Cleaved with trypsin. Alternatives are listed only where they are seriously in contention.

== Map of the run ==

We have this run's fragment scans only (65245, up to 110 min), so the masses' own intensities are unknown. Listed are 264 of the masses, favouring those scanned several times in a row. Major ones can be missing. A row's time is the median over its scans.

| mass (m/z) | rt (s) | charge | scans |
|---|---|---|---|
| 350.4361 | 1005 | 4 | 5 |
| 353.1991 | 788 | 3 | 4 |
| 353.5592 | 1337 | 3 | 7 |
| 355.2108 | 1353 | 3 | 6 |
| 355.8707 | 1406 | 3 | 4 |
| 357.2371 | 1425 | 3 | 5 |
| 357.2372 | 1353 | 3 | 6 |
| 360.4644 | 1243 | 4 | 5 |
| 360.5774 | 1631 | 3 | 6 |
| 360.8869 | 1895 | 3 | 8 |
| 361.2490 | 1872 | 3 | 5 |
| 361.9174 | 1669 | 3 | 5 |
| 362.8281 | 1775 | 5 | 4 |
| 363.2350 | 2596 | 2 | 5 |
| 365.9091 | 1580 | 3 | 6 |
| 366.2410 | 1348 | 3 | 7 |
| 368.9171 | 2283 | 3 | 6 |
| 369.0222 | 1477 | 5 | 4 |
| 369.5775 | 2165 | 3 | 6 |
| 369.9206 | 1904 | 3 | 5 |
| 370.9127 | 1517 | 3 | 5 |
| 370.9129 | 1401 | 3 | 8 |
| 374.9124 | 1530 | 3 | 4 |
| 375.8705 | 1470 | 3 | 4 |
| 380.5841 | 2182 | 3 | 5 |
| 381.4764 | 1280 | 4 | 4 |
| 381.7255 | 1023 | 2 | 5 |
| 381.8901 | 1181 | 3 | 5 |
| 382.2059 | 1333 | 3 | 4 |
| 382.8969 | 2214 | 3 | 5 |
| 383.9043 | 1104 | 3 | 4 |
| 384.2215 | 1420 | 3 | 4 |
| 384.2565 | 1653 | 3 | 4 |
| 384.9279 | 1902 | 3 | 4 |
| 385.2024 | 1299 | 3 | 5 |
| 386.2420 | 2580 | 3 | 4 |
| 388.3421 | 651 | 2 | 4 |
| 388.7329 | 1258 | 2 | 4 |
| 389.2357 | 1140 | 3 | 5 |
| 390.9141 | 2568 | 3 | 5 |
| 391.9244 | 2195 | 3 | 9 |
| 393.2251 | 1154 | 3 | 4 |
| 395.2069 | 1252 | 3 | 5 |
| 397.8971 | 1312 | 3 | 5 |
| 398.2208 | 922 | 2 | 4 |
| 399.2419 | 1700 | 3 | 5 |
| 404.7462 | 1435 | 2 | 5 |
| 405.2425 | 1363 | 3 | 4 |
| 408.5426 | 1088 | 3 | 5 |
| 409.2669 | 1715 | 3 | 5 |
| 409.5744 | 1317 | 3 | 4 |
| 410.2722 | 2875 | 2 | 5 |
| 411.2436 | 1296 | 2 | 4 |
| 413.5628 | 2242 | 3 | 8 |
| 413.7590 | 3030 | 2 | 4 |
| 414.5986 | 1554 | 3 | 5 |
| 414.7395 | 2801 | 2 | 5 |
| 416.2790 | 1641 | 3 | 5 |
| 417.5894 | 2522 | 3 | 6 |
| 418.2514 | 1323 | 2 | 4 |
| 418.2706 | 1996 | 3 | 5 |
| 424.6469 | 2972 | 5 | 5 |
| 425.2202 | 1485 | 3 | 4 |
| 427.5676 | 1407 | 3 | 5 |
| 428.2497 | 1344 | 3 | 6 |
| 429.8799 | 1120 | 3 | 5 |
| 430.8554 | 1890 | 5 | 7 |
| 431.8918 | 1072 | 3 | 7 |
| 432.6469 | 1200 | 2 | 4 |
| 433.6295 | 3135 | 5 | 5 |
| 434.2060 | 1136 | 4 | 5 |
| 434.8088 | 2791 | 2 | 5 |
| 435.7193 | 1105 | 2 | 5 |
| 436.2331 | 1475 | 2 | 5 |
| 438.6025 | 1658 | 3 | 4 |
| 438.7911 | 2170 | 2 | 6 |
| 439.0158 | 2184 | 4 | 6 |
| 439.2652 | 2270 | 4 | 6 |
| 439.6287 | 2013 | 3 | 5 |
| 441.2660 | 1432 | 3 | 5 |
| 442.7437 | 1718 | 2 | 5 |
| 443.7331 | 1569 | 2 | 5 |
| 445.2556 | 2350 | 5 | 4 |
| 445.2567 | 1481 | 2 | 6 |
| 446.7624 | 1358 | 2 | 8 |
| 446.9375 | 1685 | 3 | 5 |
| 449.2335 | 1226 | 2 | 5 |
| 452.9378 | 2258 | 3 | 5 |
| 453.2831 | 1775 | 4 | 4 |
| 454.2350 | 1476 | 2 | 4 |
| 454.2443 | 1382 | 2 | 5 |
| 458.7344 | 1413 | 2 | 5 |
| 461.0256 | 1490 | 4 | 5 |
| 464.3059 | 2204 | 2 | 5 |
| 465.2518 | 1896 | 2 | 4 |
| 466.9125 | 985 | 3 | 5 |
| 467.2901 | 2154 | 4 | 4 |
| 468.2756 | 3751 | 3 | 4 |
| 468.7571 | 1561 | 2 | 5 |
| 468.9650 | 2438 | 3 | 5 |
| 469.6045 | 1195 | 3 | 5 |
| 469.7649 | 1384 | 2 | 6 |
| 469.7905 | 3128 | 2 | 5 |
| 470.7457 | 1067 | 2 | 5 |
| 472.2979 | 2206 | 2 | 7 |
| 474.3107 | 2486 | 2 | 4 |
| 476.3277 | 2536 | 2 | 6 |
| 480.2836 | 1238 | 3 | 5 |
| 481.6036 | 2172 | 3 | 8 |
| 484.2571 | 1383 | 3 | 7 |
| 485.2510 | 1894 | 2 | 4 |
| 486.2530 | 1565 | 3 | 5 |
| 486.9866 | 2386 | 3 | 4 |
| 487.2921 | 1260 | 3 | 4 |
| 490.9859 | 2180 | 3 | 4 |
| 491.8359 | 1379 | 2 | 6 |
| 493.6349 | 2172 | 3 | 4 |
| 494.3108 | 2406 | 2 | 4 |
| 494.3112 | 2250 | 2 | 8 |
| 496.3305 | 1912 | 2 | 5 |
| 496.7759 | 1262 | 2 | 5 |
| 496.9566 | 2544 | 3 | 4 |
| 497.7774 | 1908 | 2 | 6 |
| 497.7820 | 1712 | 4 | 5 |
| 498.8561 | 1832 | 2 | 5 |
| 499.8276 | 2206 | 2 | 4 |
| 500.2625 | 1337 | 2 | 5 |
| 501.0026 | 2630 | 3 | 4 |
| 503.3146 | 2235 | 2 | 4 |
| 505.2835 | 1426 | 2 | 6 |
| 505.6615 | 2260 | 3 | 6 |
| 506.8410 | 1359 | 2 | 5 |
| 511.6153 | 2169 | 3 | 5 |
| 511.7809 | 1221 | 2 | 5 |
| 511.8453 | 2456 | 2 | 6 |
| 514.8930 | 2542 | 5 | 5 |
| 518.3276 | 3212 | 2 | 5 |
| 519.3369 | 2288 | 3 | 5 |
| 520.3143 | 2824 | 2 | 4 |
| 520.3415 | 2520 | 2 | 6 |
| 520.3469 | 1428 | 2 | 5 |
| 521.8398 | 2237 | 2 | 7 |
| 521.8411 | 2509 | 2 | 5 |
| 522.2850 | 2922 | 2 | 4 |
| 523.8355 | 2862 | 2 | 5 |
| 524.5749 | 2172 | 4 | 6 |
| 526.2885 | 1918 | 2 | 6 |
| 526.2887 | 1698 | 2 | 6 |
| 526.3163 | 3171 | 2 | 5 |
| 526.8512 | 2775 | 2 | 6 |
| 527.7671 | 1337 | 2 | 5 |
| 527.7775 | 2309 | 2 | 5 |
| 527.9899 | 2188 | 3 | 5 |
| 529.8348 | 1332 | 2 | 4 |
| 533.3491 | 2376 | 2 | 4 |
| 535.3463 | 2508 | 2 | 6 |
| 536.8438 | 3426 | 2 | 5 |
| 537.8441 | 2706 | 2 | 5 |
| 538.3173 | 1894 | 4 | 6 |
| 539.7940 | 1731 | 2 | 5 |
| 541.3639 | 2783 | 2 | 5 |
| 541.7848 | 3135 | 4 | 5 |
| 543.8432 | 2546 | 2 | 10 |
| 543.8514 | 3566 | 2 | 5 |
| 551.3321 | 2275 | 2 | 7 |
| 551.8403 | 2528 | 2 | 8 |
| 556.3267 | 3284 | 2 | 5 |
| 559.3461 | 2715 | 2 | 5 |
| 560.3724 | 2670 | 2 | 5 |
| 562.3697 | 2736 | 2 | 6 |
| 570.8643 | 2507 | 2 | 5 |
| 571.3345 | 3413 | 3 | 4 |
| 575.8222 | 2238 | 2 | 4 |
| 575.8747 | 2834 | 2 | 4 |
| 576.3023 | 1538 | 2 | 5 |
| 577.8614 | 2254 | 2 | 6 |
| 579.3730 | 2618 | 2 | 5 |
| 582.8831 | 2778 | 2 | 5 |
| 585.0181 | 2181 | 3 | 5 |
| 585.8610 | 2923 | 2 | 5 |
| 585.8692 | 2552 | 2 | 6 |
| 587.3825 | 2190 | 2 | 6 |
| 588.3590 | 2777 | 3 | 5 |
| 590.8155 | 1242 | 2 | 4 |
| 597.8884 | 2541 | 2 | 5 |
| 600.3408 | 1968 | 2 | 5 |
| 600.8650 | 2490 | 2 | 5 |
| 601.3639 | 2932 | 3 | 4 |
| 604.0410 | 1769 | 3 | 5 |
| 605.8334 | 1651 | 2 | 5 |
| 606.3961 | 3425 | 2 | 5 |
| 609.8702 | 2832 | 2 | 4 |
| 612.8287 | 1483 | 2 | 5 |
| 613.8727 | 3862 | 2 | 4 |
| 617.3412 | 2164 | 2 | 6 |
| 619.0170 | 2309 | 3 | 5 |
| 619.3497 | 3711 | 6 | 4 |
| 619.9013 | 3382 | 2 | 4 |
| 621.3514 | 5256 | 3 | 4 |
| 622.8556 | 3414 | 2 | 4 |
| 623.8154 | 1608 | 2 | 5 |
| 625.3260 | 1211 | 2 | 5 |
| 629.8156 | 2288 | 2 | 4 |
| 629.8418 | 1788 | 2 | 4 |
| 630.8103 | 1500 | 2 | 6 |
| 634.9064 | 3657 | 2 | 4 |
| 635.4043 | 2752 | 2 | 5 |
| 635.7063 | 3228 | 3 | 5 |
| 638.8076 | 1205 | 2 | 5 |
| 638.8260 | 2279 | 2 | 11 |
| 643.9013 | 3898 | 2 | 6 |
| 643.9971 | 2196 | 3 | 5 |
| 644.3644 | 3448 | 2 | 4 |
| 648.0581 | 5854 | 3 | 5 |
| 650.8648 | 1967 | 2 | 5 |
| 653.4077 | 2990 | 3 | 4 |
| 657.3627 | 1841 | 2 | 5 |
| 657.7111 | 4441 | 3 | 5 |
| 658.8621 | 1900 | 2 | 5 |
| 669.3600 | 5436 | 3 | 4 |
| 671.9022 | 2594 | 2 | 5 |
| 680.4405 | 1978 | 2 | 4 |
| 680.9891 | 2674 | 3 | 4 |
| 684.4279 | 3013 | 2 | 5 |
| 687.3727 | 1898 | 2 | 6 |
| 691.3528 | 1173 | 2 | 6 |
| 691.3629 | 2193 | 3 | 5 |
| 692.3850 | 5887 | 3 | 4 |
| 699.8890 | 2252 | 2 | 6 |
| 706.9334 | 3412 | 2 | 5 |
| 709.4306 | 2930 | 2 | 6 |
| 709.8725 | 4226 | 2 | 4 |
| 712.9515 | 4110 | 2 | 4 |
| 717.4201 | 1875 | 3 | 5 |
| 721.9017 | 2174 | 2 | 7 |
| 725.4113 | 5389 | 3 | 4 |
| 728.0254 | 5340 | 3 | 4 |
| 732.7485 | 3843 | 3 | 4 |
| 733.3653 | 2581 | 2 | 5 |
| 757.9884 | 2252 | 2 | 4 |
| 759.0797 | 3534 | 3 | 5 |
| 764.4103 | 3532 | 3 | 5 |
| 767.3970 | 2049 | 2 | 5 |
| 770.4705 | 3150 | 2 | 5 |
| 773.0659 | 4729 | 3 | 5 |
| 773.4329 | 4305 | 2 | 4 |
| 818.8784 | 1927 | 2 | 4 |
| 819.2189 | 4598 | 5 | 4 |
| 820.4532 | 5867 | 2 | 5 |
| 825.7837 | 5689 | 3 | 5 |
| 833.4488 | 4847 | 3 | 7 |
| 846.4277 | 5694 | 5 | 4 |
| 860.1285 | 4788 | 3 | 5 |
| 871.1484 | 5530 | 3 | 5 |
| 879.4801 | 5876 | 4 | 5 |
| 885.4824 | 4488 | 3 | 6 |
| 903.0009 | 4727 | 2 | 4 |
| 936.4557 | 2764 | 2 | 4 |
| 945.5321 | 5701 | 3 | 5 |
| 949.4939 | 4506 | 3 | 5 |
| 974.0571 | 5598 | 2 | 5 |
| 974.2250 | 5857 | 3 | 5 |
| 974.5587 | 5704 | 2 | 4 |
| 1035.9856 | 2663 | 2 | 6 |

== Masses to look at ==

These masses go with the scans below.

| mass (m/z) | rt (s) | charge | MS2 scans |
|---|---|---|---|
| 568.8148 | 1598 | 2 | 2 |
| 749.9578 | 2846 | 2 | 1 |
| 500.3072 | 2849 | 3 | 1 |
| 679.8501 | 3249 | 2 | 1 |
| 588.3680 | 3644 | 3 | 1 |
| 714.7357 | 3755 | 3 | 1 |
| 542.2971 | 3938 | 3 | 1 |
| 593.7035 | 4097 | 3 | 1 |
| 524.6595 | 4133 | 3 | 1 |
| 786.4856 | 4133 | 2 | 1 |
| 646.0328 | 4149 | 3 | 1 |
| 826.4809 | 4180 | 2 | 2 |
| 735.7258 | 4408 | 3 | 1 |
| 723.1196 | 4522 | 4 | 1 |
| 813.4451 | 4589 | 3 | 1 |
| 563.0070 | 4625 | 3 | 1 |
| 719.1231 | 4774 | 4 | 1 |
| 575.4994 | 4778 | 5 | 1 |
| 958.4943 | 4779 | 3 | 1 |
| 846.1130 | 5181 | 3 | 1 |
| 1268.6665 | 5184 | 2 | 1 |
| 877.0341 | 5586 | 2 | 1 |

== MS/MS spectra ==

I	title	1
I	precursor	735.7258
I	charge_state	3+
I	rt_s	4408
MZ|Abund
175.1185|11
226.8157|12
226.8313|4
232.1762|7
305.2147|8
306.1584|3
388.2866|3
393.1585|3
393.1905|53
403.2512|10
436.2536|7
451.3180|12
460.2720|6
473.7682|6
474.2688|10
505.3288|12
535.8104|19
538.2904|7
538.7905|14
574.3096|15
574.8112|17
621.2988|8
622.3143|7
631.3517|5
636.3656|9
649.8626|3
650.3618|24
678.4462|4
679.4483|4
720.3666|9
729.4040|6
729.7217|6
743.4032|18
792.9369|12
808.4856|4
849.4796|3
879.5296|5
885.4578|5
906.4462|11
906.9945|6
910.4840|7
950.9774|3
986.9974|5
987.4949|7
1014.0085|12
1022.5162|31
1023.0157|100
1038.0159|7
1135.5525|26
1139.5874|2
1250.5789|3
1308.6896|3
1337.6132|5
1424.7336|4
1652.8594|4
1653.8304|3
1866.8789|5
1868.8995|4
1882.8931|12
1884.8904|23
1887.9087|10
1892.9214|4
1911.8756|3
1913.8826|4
Peak labels:
175.1185: y1
306.1584: y2
393.1905: y3
621.2988: y5
720.3666: y6
906.4462: y7
1135.5525: y9
1250.5789: y10
1337.6132: y11
885.4578: y12²⁺
436.2536: b1
535.8104: b4²⁺
650.3618: b6²⁺
743.4032: b7²⁺
792.9369: b8²⁺
849.4796: b9²⁺
906.9945: b10²⁺
729.7217: precursor-H2O³⁺
305.2147: cleaved tag
Sequence: [+304.2071]-MK[+304.2071]SDTQWVIDSMR (0.99)

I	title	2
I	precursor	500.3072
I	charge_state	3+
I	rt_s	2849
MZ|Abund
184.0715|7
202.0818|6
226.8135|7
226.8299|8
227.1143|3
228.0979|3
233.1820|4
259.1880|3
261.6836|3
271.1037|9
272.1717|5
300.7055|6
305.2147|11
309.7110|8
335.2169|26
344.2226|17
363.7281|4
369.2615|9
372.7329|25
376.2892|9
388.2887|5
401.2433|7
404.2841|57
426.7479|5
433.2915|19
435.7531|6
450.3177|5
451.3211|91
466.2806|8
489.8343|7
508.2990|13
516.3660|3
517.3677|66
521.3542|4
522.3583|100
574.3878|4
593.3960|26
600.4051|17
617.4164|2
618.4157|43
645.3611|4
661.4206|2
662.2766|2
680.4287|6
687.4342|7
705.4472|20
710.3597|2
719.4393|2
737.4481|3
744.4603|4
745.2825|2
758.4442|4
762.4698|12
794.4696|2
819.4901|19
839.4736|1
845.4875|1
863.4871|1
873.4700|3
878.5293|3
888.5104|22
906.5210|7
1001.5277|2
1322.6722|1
Peak labels:
451.3211: y1
522.3583: y2
261.6836: y2²⁺
593.3960: y3
680.4287: y4
737.4481: y5
794.4696: y6
404.2841: b1
517.3677: b2
618.4157: b3
705.4472: b4
762.4698: b5
819.4901: b6
906.5210: b7
719.4393: y5-H2O
863.4871: y7-H2O
600.4051: b3-H2O
687.4342: b4-H2O
744.4603: b5-H2O
888.5104: b7-H2O
376.2892: a1
878.5293: a7
184.0715: internal SGG-H2O
202.0818: internal SGG
305.2147: cleaved tag
Sequence: [+304.2071]-VITSGGSAAK[+304.2071] (0.99)

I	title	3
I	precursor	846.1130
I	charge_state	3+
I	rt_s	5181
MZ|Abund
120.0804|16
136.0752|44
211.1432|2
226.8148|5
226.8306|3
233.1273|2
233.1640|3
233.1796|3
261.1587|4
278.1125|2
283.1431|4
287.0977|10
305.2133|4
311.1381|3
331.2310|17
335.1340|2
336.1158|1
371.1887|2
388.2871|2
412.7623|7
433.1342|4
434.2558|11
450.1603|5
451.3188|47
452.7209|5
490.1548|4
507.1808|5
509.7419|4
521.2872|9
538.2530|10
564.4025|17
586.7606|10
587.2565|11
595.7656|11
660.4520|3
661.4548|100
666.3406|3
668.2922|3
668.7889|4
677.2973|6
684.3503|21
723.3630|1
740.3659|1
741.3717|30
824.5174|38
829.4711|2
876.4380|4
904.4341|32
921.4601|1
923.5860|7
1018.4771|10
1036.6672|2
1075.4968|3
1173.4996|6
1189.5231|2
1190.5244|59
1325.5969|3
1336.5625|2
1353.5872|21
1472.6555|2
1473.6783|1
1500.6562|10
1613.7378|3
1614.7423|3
Peak labels:
451.3188: y1
564.4025: y2
661.4548: y3
331.2310: y3²⁺
824.5174: y4
412.7623: y4²⁺
923.5860: y5
1036.6672: y6
434.2558: b1
521.2872: b2
684.3503: b3
741.3717: b4
904.4341: b5
1018.4771: b6
1075.4968: b7
1190.5244: b8
1353.5872: b9
1500.6562: b10
1613.7378: b11
666.3406: b3-H2O
723.3630: b4-H2O
1173.4996: b8-NH3
1336.5625: b9-NH3
876.4380: a5
1325.5969: a9
1472.6555: a10
211.1432: internal PI
233.1640: internal FL-CO
261.1587: internal FL
278.1125: internal YN
283.1431: internal YF-CO
287.0977: internal NGD
311.1381: internal YF
335.1340: internal GYN
336.1158: internal GDY
450.1603: internal YNGD
120.0804: immonium F
136.0752: immonium Y
305.2133: cleaved tag
1614.7423: b11 isotope
Sequence: [+304.2071]-ESYGYNGDYFLVYPIK[+304.2071] (0.99)

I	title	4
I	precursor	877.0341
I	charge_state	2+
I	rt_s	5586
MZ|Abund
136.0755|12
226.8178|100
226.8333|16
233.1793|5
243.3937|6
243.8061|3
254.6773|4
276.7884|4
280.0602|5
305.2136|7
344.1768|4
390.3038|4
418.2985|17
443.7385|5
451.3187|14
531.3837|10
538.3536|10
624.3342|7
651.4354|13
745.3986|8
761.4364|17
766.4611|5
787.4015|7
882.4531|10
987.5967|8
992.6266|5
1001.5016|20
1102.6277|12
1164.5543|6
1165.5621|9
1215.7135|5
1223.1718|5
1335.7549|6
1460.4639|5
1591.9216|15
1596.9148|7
Peak labels:
451.3187: y1
538.3536: y2
651.4354: y3
766.4611: y4
992.6266: y6
1335.7549: y9
418.2985: b1
531.3837: b2
761.4364: b4
987.5967: b6
1102.6277: b7
1215.7135: b8
390.3038: a1
305.2136: cleaved tag
Sequence: [+304.2071]-IIDDILDLSK[+304.2071] (0.70); or [+304.2071]-LIDDILDISK[+304.2071] (0.15); or [+304.2071]-LIDDILDLSK[+304.2071] (0.15)
I/L variants: identical fragment masses.

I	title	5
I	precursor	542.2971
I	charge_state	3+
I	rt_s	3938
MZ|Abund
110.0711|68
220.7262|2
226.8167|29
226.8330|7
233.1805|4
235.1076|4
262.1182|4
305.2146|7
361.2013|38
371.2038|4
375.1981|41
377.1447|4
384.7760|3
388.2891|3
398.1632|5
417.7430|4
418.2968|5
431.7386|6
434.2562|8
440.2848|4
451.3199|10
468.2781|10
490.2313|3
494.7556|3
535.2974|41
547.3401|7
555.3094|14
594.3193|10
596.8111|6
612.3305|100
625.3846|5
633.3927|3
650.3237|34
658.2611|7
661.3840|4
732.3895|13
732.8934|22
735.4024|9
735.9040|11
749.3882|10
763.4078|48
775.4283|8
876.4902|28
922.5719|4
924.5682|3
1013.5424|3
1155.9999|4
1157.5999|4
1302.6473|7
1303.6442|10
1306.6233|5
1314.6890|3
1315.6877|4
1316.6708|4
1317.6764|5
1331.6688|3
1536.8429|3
Peak labels:
535.2974: y4
650.3237: y5
763.4078: y6
876.4902: y7
1013.5424: y8
1157.5999: y10
468.2781: b1
555.3094: b2
612.3305: b3
749.3882: b4
375.1981: b4²⁺
431.7386: b5²⁺
371.2038: y3-NH3
594.3193: b3-H2O
440.2848: a1
262.1182: internal FN
377.1447: internal DFN
490.2313: internal IDFN
110.0711: immonium H
305.2146: cleaved tag
Sequence: [+304.2071]-YSGHLIDFNVR (0.99)

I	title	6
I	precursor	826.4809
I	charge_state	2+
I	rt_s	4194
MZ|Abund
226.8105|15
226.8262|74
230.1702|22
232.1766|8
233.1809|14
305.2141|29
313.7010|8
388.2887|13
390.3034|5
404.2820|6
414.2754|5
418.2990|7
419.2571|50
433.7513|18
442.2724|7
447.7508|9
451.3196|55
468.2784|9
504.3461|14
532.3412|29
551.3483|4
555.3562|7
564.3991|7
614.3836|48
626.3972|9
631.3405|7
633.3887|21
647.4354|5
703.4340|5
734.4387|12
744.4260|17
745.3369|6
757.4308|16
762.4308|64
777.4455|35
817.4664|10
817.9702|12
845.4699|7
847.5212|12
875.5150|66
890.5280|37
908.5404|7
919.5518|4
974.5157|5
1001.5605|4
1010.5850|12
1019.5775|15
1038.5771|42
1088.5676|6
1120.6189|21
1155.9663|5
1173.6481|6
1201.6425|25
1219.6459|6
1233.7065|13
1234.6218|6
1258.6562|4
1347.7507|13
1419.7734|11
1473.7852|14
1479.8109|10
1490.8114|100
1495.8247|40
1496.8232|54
Peak labels:
451.3196: y1
614.3836: y2
777.4455: y3
890.5280: y4
1019.5775: y5
1120.6189: y6
1233.7065: y7
419.2571: b1
532.3412: b2
633.3887: b3
762.4308: b4
875.5150: b5
1038.5771: b6
1201.6425: b7
1001.5605: y5-H2O
744.4260: b4-H2O
504.3461: a2
734.4387: a4
847.5212: a5
1010.5850: a6
1173.6481: a7
817.9702: precursor-NH3²⁺
305.2141: cleaved tag
Sequence: [+304.2071]-NITELYYK[+304.2071] (0.99)

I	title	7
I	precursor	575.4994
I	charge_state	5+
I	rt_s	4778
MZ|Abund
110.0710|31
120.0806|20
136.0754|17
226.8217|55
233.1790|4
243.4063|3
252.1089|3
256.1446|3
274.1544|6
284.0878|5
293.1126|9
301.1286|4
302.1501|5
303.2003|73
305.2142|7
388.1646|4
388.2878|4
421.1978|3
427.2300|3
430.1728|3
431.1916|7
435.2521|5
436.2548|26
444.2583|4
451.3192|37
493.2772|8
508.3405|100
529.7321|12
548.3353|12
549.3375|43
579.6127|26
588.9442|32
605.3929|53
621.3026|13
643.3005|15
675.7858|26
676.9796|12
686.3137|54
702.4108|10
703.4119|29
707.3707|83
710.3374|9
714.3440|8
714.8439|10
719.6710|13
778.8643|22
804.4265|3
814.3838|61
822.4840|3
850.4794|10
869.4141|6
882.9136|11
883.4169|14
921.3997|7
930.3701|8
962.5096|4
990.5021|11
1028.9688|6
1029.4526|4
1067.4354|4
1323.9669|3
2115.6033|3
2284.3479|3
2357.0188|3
Peak labels:
451.3192: y1
508.3405: y2
605.3929: y3
303.2003: y3²⁺
436.2548: b1
493.2772: b2
707.3707: b4
804.4265: b5
990.5021: b6
621.3026: b8²⁺
714.3440: b9²⁺
778.8643: b10²⁺
814.3838: b11²⁺
882.9136: b12²⁺
588.9442: b12³⁺
643.3005: b13³⁺
1028.9688: b14²⁺
686.3137: b14³⁺
962.5096: a6
252.1089: internal HN
293.1126: internal YE
301.1286: internal NW
421.1978: internal PWH
430.1728: internal NWE
110.0710: immonium H
136.0754: immonium Y
305.2142: cleaved tag
714.8439: b9²⁺ isotope
883.4169: b12²⁺ isotope
Sequence: [+304.2071]-MGVDPWHNWEAHYEVLPGK[+304.2071] (0.99)

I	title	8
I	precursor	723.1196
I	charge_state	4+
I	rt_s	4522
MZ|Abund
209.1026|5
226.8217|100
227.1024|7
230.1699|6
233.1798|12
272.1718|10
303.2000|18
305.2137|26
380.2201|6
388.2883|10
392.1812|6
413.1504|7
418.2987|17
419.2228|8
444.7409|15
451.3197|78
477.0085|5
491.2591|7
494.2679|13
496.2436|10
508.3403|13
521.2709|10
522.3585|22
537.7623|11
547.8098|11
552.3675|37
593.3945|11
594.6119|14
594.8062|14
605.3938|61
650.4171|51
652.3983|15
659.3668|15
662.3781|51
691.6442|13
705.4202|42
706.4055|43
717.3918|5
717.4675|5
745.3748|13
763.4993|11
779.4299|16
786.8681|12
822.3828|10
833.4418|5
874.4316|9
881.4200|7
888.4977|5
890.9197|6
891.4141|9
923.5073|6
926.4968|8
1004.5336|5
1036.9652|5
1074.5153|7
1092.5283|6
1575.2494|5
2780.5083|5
Compared with scan 7, the neutral mass is about 15.99 Da heavier. Shared peaks include scan 7's y1, y2, y3 and y3²⁺. Moved by the same mass, divided by the ion's charge: scan 7's b10²⁺ to 786.8681, b11²⁺ to 822.3828, b12²⁺ to 890.9197, b14²⁺ to 1036.9652, b14³⁺ to 691.6442.
Peak labels:
451.3197: y1
508.3403: y2
605.3938: y3
303.2000: y3²⁺
786.8681: b10²⁺
822.3828: b11²⁺
890.9197: b12²⁺
1036.9652: b14²⁺
691.6442: b14³⁺
491.2591: b2-H2O
659.3668: b4-CH4SO
392.1812: internal YEV
305.2137: cleaved tag
891.4141: b12²⁺ isotope
Sequence: [+304.2071]-M[+15.9949]GVDPWHNWEAHYEVLPGK[+304.2071] (0.90)

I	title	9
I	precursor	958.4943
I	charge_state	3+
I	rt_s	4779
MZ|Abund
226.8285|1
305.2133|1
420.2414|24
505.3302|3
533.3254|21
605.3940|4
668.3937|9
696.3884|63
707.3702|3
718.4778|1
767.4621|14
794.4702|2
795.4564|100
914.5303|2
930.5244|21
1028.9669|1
Same neutral mass as scan 7, in a different charge state and at about the same time. Shared peaks include that scan's b4, b14²⁺ and y3.
Peak labels:
605.3940: y3
718.4778: y4
707.3702: b4
1028.9669: b14²⁺
305.2133: cleaved tag
Sequence: [+304.2071]-MGVDPWHNWEAHYEVLPGK[+304.2071] (0.60)

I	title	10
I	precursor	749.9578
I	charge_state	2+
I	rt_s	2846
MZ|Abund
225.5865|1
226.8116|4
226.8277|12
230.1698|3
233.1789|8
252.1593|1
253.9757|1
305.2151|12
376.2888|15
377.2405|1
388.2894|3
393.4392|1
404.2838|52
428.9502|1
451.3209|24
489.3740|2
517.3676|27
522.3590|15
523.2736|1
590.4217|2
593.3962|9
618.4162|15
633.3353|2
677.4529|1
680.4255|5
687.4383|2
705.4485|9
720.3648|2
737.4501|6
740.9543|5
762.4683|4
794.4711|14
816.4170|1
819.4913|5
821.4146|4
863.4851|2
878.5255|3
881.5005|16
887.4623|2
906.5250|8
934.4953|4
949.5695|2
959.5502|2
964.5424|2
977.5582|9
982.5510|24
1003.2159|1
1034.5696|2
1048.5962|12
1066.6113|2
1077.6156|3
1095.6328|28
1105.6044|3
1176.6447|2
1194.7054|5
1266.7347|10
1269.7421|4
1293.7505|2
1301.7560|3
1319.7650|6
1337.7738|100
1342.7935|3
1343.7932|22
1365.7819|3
The same neutral mass as scan 2, in a different charge state and at about the same time. The peaks in common include scan 2's b6, b7, y1, y2, y3, y4, y5 and y6.
Peak labels:
451.3209: y1
522.3590: y2
593.3962: y3
680.4255: y4
737.4501: y5
794.4711: y6
881.5005: y7
982.5510: y8
1095.6328: y9
404.2838: b1
517.3676: b2
618.4162: b3
705.4485: b4
762.4683: b5
819.4913: b6
906.5250: b7
977.5582: b8
1048.5962: b9
863.4851: y7-H2O
964.5424: y8-H2O
1077.6156: y9-H2O
687.4383: b4-H2O
959.5502: b8-H2O
376.2888: a1
489.3740: a2
590.4217: a3
677.4529: a4
878.5255: a7
949.5695: a8
740.9543: precursor-H2O²⁺
305.2151: cleaved tag
Sequence: [+304.2071]-VITSGGSAAK[+304.2071] (0.99)

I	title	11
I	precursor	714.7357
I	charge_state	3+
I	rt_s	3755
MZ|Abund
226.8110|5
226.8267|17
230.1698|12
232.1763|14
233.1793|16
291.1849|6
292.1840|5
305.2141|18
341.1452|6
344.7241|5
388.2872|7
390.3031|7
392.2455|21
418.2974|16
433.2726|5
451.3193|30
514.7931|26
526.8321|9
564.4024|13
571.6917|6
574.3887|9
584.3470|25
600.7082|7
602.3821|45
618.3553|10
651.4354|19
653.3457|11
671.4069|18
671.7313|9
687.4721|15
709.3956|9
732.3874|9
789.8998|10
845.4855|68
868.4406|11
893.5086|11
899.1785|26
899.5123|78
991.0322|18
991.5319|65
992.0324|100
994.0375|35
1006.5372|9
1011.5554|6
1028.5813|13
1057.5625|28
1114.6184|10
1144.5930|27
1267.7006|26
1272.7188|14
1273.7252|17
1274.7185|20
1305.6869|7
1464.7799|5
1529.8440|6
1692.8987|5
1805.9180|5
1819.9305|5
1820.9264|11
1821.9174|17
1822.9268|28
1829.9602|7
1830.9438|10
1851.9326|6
Peak labels:
451.3193: y1
564.4024: y2
651.4354: y3
1114.6184: y6
433.2726: b1
344.7241: b3²⁺
1028.5813: b7
514.7931: b7²⁺
1305.6869: b9
653.3457: b9²⁺
789.8998: b11²⁺
1692.8987: y12-NH3
1011.5554: b7-NH3
305.2141: cleaved tag
Sequence: [+304.2071]-QVRPGADYNWSLK[+304.2071] (0.99)

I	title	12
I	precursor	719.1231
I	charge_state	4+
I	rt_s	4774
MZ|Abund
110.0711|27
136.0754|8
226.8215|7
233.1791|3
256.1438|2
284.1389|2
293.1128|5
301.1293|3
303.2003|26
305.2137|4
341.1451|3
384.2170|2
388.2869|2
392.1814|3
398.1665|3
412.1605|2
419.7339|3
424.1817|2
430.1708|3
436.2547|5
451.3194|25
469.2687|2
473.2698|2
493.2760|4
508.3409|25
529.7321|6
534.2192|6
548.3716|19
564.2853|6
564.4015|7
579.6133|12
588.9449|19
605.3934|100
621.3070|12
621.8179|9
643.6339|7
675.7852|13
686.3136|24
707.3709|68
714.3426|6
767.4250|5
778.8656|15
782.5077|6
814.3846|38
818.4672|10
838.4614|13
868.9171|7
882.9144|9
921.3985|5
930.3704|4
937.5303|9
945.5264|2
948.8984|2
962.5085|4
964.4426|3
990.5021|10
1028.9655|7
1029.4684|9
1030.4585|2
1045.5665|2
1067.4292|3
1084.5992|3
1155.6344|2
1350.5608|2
Same neutral mass as scan 7, at another charge and at about the same time. The peaks in common include scan 7's b12²⁺, b12³⁺, b14²⁺, b14³⁺, y1, y2, y3 and y3²⁺.
Peak labels:
451.3194: y1
508.3409: y2
605.3934: y3
303.2003: y3²⁺
436.2547: b1
493.2760: b2
707.3709: b4
990.5021: b6
564.2853: b7²⁺
621.3070: b8²⁺
714.3426: b9²⁺
778.8656: b10²⁺
814.3846: b11²⁺
882.9144: b12²⁺
588.9449: b12³⁺
964.4426: b13²⁺
1028.9655: b14²⁺
686.3136: b14³⁺
962.5085: a6
256.1438: internal PW-CO
284.1389: internal PW
293.1128: internal YE
301.1293: internal NW
392.1814: internal YEV
412.1605: internal NWE-H2O
430.1708: internal NWE
110.0711: immonium H
136.0754: immonium Y
305.2137: cleaved tag
1029.4684: b14²⁺ isotope
Sequence: [+304.2071]-MGVDPWHNWEAHYEVLPGK[+304.2071] (0.99)

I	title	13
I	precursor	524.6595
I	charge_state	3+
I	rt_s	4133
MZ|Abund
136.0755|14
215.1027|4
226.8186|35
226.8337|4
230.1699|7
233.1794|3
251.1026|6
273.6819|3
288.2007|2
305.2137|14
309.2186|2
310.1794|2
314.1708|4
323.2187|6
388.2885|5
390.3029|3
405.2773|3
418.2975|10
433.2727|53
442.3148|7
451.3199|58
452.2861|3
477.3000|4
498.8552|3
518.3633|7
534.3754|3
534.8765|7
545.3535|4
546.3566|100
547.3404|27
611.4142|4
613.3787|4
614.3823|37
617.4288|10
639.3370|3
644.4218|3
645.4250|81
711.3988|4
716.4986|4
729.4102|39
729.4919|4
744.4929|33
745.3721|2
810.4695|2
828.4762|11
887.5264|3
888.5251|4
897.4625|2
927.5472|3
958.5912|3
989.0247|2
Peak labels:
451.3199: y1
614.3823: y2
729.4102: y3
828.4762: y4
927.5472: y5
433.2727: b1
546.3566: b2
645.4250: b3
744.4929: b4
958.5912: b6
711.3988: y3-H2O
810.4695: y4-H2O
405.2773: a1
518.3633: a2
617.4288: a3
716.4986: a4
215.1027: internal VD
314.1708: internal VVD
136.0755: immonium Y
305.2137: cleaved tag
Sequence: [+304.2071]-QLVVVDYK[+304.2071] (0.99)

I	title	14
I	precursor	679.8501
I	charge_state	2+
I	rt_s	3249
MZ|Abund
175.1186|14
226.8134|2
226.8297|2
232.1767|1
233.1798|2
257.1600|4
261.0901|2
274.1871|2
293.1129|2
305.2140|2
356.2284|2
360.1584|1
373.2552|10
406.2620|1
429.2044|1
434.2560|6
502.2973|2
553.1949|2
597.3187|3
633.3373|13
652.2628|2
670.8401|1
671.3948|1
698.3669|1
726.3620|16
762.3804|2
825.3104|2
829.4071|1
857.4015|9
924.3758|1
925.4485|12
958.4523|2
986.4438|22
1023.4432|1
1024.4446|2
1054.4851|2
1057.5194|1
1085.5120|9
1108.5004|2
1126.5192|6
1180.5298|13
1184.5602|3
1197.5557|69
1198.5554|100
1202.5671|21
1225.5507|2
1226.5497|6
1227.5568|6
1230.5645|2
Peak labels:
175.1186: y1
274.1871: y2
373.2552: y3
502.2973: y4
633.3373: y5
762.3804: y6
925.4485: y7
434.2560: b1
597.3187: b2
726.3620: b3
857.4015: b4
986.4438: b5
1085.5120: b6
257.1600: y2-NH3
356.2284: y3-NH3
406.2620: a1
698.3669: a3
829.4071: a4
958.4523: a5
1057.5194: a6
670.8401: precursor-H2O²⁺
360.1584: internal MEV
553.1949: internal YEME
305.2140: cleaved tag
Sequence: [+304.2071]-EYEMEVVR (0.99)

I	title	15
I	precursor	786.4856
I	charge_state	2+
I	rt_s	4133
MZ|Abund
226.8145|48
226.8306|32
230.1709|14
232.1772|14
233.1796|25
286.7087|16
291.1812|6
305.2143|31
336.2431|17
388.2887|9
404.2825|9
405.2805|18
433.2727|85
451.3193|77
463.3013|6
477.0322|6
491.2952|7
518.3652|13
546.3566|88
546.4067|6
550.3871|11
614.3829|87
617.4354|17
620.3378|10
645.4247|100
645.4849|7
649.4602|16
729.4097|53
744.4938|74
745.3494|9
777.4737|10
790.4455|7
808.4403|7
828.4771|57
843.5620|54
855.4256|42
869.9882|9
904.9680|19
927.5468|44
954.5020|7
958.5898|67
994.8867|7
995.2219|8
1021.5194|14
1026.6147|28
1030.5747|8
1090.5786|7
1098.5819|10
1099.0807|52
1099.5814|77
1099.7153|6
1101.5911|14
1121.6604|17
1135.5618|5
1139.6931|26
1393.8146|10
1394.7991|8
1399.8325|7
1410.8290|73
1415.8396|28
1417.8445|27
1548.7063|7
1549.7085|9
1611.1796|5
Same neutral mass as scan 13, in a different charge state and at about the same time. The peaks in common include that scan's b3, b4, b6, y1, y2, y3, y4 and y5.
Peak labels:
451.3193: y1
614.3829: y2
729.4097: y3
828.4771: y4
927.5468: y5
1026.6147: y6
1139.6931: y7
433.2727: b1
546.3566: b2
645.4247: b3
744.4938: b4
843.5620: b5
958.5898: b6
1121.6604: b7
405.2805: a1
518.3652: a2
617.4354: a3
777.4737: precursor-H2O²⁺
305.2143: cleaved tag
Sequence: [+304.2071]-QLVVVDYK[+304.2071] (0.99)

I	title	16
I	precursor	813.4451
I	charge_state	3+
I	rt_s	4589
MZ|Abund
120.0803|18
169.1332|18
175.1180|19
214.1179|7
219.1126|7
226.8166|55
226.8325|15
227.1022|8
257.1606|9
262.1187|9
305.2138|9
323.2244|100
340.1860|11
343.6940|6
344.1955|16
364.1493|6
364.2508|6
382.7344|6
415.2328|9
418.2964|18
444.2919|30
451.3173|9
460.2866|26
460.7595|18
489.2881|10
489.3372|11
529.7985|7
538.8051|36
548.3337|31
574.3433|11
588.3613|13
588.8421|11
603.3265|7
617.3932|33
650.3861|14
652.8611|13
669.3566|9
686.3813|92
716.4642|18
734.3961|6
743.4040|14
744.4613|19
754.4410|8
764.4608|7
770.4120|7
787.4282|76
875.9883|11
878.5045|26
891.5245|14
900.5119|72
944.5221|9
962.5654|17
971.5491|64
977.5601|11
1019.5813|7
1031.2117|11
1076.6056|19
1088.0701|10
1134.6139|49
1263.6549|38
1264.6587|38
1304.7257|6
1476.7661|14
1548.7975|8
Peak labels:
175.1180: y1
460.2866: y4
686.3813: y6
343.6940: y6²⁺
787.4282: y7
900.5119: y8
971.5491: y9
1134.6139: y10
1263.6549: y11
1476.7661: y14
548.3337: b3
744.4613: b5
891.5245: b6
962.5654: b7
1019.5813: b8
1076.6056: b9
669.3566: y6-NH3
716.4642: a5
214.1179: internal GGV
219.1126: internal FA
227.1022: internal PE
340.1860: internal PEI
344.1955: internal PVF
364.1493: internal EYA
415.2328: internal PVFA
120.0803: immonium F
305.2138: cleaved tag
1264.6587: y11 isotope
Sequence: [+304.2071]-GVSPVFAGGVEYAITPEIATR (0.99)

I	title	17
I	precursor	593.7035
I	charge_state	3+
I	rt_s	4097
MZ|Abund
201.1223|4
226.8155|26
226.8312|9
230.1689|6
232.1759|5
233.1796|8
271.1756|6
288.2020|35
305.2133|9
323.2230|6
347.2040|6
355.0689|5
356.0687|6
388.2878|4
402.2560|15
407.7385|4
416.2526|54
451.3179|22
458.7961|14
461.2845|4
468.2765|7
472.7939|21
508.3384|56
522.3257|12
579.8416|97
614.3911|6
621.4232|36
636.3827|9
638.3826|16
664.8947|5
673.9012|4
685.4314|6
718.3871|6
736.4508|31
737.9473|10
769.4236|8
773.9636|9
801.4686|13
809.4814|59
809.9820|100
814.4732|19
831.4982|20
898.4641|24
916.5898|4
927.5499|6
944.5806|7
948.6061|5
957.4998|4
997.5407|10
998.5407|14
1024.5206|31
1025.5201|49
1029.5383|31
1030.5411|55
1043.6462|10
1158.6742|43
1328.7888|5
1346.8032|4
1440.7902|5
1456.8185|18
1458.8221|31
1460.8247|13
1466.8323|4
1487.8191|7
Peak labels:
451.3179: y1
508.3384: y2
621.4232: y3
736.4508: y4
948.6061: y6
831.4982: b5
416.2526: b5²⁺
944.5806: b6
472.7939: b6²⁺
1043.6462: b7
522.3257: b7²⁺
1158.6742: b8
579.8416: b8²⁺
636.3827: b9²⁺
1328.7888: b10
664.8947: b10²⁺
614.3911: b3-NH3
685.4314: b4-NH3
814.4732: b5-NH3
407.7385: b5-NH3²⁺
927.5499: b6-NH3
916.5898: a6
305.2133: cleaved tag
Sequence: [+304.2071]-RLGAEIVDLGK[+304.2071] (0.99)

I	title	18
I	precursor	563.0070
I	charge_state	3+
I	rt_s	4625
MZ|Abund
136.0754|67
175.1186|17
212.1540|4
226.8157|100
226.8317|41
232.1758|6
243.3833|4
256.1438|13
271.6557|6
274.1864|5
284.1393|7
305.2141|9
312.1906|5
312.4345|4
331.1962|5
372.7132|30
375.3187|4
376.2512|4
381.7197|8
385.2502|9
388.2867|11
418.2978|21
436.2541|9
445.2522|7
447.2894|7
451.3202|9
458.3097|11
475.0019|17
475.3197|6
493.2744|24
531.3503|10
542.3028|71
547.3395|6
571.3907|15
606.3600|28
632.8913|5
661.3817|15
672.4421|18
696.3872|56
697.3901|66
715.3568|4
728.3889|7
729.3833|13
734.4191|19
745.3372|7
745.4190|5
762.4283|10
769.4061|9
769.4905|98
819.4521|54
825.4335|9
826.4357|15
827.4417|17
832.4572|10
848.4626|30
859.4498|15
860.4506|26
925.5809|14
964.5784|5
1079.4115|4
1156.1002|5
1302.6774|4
Peak labels:
175.1186: y1
458.3097: y4
571.3907: y5
672.4421: y6
769.4905: y7
385.2502: y7²⁺
925.5809: y9
376.2512: b1
447.2894: b2
661.3817: b4
762.4283: b5
819.4521: b6
312.1906: internal PTL
305.2141: cleaved tag
Sequence: [+304.2071]-AADVTGVPTLLVAR (0.99)

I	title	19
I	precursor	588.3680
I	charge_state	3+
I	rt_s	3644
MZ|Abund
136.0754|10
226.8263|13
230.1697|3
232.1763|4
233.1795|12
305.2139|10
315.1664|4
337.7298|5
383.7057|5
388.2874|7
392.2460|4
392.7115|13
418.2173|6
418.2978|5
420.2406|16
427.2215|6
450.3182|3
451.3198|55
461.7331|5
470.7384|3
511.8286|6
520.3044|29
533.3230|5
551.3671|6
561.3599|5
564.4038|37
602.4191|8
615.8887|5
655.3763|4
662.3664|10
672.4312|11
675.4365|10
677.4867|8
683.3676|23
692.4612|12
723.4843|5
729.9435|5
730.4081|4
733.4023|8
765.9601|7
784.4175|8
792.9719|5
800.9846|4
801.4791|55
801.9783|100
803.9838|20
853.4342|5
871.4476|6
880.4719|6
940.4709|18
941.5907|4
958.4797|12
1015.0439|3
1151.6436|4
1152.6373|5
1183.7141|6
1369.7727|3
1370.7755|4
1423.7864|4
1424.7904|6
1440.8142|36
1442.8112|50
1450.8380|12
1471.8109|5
Peak labels:
451.3198: y1
551.3671: y4²⁺
615.8887: y5²⁺
672.4312: y6²⁺
420.2406: b1
533.3230: b2
662.3664: b3
733.4023: b4
880.4719: b5
392.2460: a1
305.2139: cleaved tag
Sequence: [+304.2071]-DIEAFK[+304.2071]K[+304.2071] (0.99)
Apparently also in the isolation window: [+304.2071]-SQYTSSLQLK[+304.2071] (3+), giving b2 520.3044, y2 564.4038, b3 683.3676, y3 692.4612, b4 784.4175, b5 871.4476, b6 958.4797

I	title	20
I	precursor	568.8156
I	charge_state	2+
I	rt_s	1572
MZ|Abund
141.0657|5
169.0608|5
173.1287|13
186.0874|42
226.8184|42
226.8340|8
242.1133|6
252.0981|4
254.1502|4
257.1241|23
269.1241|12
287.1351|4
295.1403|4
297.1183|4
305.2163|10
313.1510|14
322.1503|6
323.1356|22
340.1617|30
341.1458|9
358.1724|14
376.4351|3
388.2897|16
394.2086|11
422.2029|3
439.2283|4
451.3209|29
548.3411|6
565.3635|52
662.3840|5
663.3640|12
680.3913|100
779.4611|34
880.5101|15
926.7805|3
Peak labels:
451.3209: y1
565.3635: y2
680.3913: y3
779.4611: y4
880.5101: y5
186.0874: b2
257.1241: b3
358.1724: b4
548.3411: y2-NH3
662.3840: y3-H2O
663.3640: y3-NH3
169.0608: b2-NH3
340.1617: b4-H2O
341.1458: b4-NH3
439.2283: b5-H2O
269.1241: internal NAT-H2O
287.1351: internal NAT
305.2163: cleaved tag
Sequence: ANATVDNK[+304.2071] (0.99)

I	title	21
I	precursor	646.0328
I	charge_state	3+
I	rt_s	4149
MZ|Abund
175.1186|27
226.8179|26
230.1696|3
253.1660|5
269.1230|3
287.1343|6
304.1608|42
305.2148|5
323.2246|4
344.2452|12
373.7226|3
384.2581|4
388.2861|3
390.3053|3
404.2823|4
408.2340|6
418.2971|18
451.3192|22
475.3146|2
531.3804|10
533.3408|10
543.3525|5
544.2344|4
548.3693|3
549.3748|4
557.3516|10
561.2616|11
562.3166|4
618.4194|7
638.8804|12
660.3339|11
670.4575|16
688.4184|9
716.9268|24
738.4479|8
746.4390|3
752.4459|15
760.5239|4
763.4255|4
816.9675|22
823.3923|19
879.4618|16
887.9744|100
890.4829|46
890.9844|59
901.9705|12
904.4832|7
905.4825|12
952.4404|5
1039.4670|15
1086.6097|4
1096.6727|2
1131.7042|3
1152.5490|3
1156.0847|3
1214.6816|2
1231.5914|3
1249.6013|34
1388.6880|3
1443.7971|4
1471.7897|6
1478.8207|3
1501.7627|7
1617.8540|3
Peak labels:
175.1186: y1
304.1608: y2
561.2616: y5
660.3339: y6
823.3923: y7
952.4404: y8
1039.4670: y9
1152.5490: y10
1249.6013: y11
418.2971: b1
531.3804: b2
344.2452: b3²⁺
557.3516: b7²⁺
638.8804: b8²⁺
688.4184: b9²⁺
716.9268: b10²⁺
752.4459: b11²⁺
816.9675: b12²⁺
287.1343: y2-NH3
544.2344: y5-NH3
1231.5914: y11-H2O
1388.6880: y12-NH3
1501.7627: y13-NH3
670.4575: b3-NH3
384.2581: b4-NH3²⁺
1096.6727: b7-NH3
390.3053: a1
305.2148: cleaved tag
Sequence: [+304.2071]-IIRPLSEYVGAEQ[+0.9840]R (0.99)

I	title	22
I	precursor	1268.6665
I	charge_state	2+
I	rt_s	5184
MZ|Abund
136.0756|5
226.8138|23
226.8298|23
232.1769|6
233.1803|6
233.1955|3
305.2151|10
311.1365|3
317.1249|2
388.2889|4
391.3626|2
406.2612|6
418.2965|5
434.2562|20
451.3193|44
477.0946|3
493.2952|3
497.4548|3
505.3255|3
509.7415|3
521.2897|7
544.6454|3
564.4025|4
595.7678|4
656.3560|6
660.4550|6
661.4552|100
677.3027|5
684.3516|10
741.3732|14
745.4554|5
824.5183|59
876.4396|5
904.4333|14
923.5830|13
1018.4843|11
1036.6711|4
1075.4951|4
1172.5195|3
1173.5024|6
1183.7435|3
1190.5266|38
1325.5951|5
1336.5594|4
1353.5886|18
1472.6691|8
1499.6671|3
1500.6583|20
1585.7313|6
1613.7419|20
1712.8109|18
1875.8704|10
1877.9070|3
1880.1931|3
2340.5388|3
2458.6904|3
The same neutral mass as scan 3, in a different charge state and at about the same time. Shared peaks include scan 3's b10, b11, y1, y2, y3, y4, y5 and y6.
Peak labels:
451.3193: y1
564.4025: y2
661.4552: y3
824.5183: y4
923.5830: y5
1036.6711: y6
1183.7435: y7
434.2562: b1
521.2897: b2
684.3516: b3
741.3732: b4
904.4333: b5
1018.4843: b6
1075.4951: b7
1190.5266: b8
1353.5886: b9
1500.6583: b10
1613.7419: b11
1712.8109: b12
1875.8704: b13
1172.5195: b8-H2O
1173.5024: b8-NH3
1336.5594: b9-NH3
406.2612: a1
493.2952: a2
656.3560: a3
876.4396: a5
1325.5951: a9
1472.6691: a10
311.1365: internal YF
136.0756: immonium Y
305.2151: cleaved tag
Sequence: [+304.2071]-ESYGYNGDYFLVYPIK[+304.2071] (0.99)

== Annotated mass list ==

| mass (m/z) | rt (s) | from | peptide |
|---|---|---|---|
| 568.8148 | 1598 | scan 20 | ANATVDNK[+304.2071] |
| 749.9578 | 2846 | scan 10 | [+304.2071]-VITSGGSAAK[+304.2071] |
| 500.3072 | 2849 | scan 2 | [+304.2071]-VITSGGSAAK[+304.2071] |
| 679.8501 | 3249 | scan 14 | [+304.2071]-EYEMEVVR |
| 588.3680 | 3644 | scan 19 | [+304.2071]-DIEAFK[+304.2071]K[+304.2071] |
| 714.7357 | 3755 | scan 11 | [+304.2071]-QVRPGADYNWSLK[+304.2071] |
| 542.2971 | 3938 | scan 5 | [+304.2071]-YSGHLIDFNVR |
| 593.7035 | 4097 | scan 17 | [+304.2071]-RLGAEIVDLGK[+304.2071] |
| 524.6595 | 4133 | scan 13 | [+304.2071]-QLVVVDYK[+304.2071] |
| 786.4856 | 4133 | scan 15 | [+304.2071]-QLVVVDYK[+304.2071] |
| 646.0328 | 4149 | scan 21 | [+304.2071]-IIRPLSEYVGAEQ[+0.9840]R |
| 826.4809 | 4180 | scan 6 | [+304.2071]-NITELYYK[+304.2071] |
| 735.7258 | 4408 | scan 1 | [+304.2071]-MK[+304.2071]SDTQWVIDSMR |
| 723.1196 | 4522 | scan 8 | [+304.2071]-M[+15.9949]GVDPWHNWEAHYEVLPGK[+304.2071] |
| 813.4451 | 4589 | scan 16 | [+304.2071]-GVSPVFAGGVEYAITPEIATR |
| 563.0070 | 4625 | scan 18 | [+304.2071]-AADVTGVPTLLVAR |
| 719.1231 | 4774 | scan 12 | [+304.2071]-MGVDPWHNWEAHYEVLPGK[+304.2071] |
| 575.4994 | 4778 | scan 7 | [+304.2071]-MGVDPWHNWEAHYEVLPGK[+304.2071] |
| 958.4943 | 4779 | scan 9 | [+304.2071]-MGVDPWHNWEAHYEVLPGK[+304.2071] (uncertain) |
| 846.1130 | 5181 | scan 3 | [+304.2071]-ESYGYNGDYFLVYPIK[+304.2071] |
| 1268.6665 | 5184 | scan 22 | [+304.2071]-ESYGYNGDYFLVYPIK[+304.2071] |
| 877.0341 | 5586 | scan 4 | [+304.2071]-IIDDILDLSK[+304.2071] (I or L uncertain) |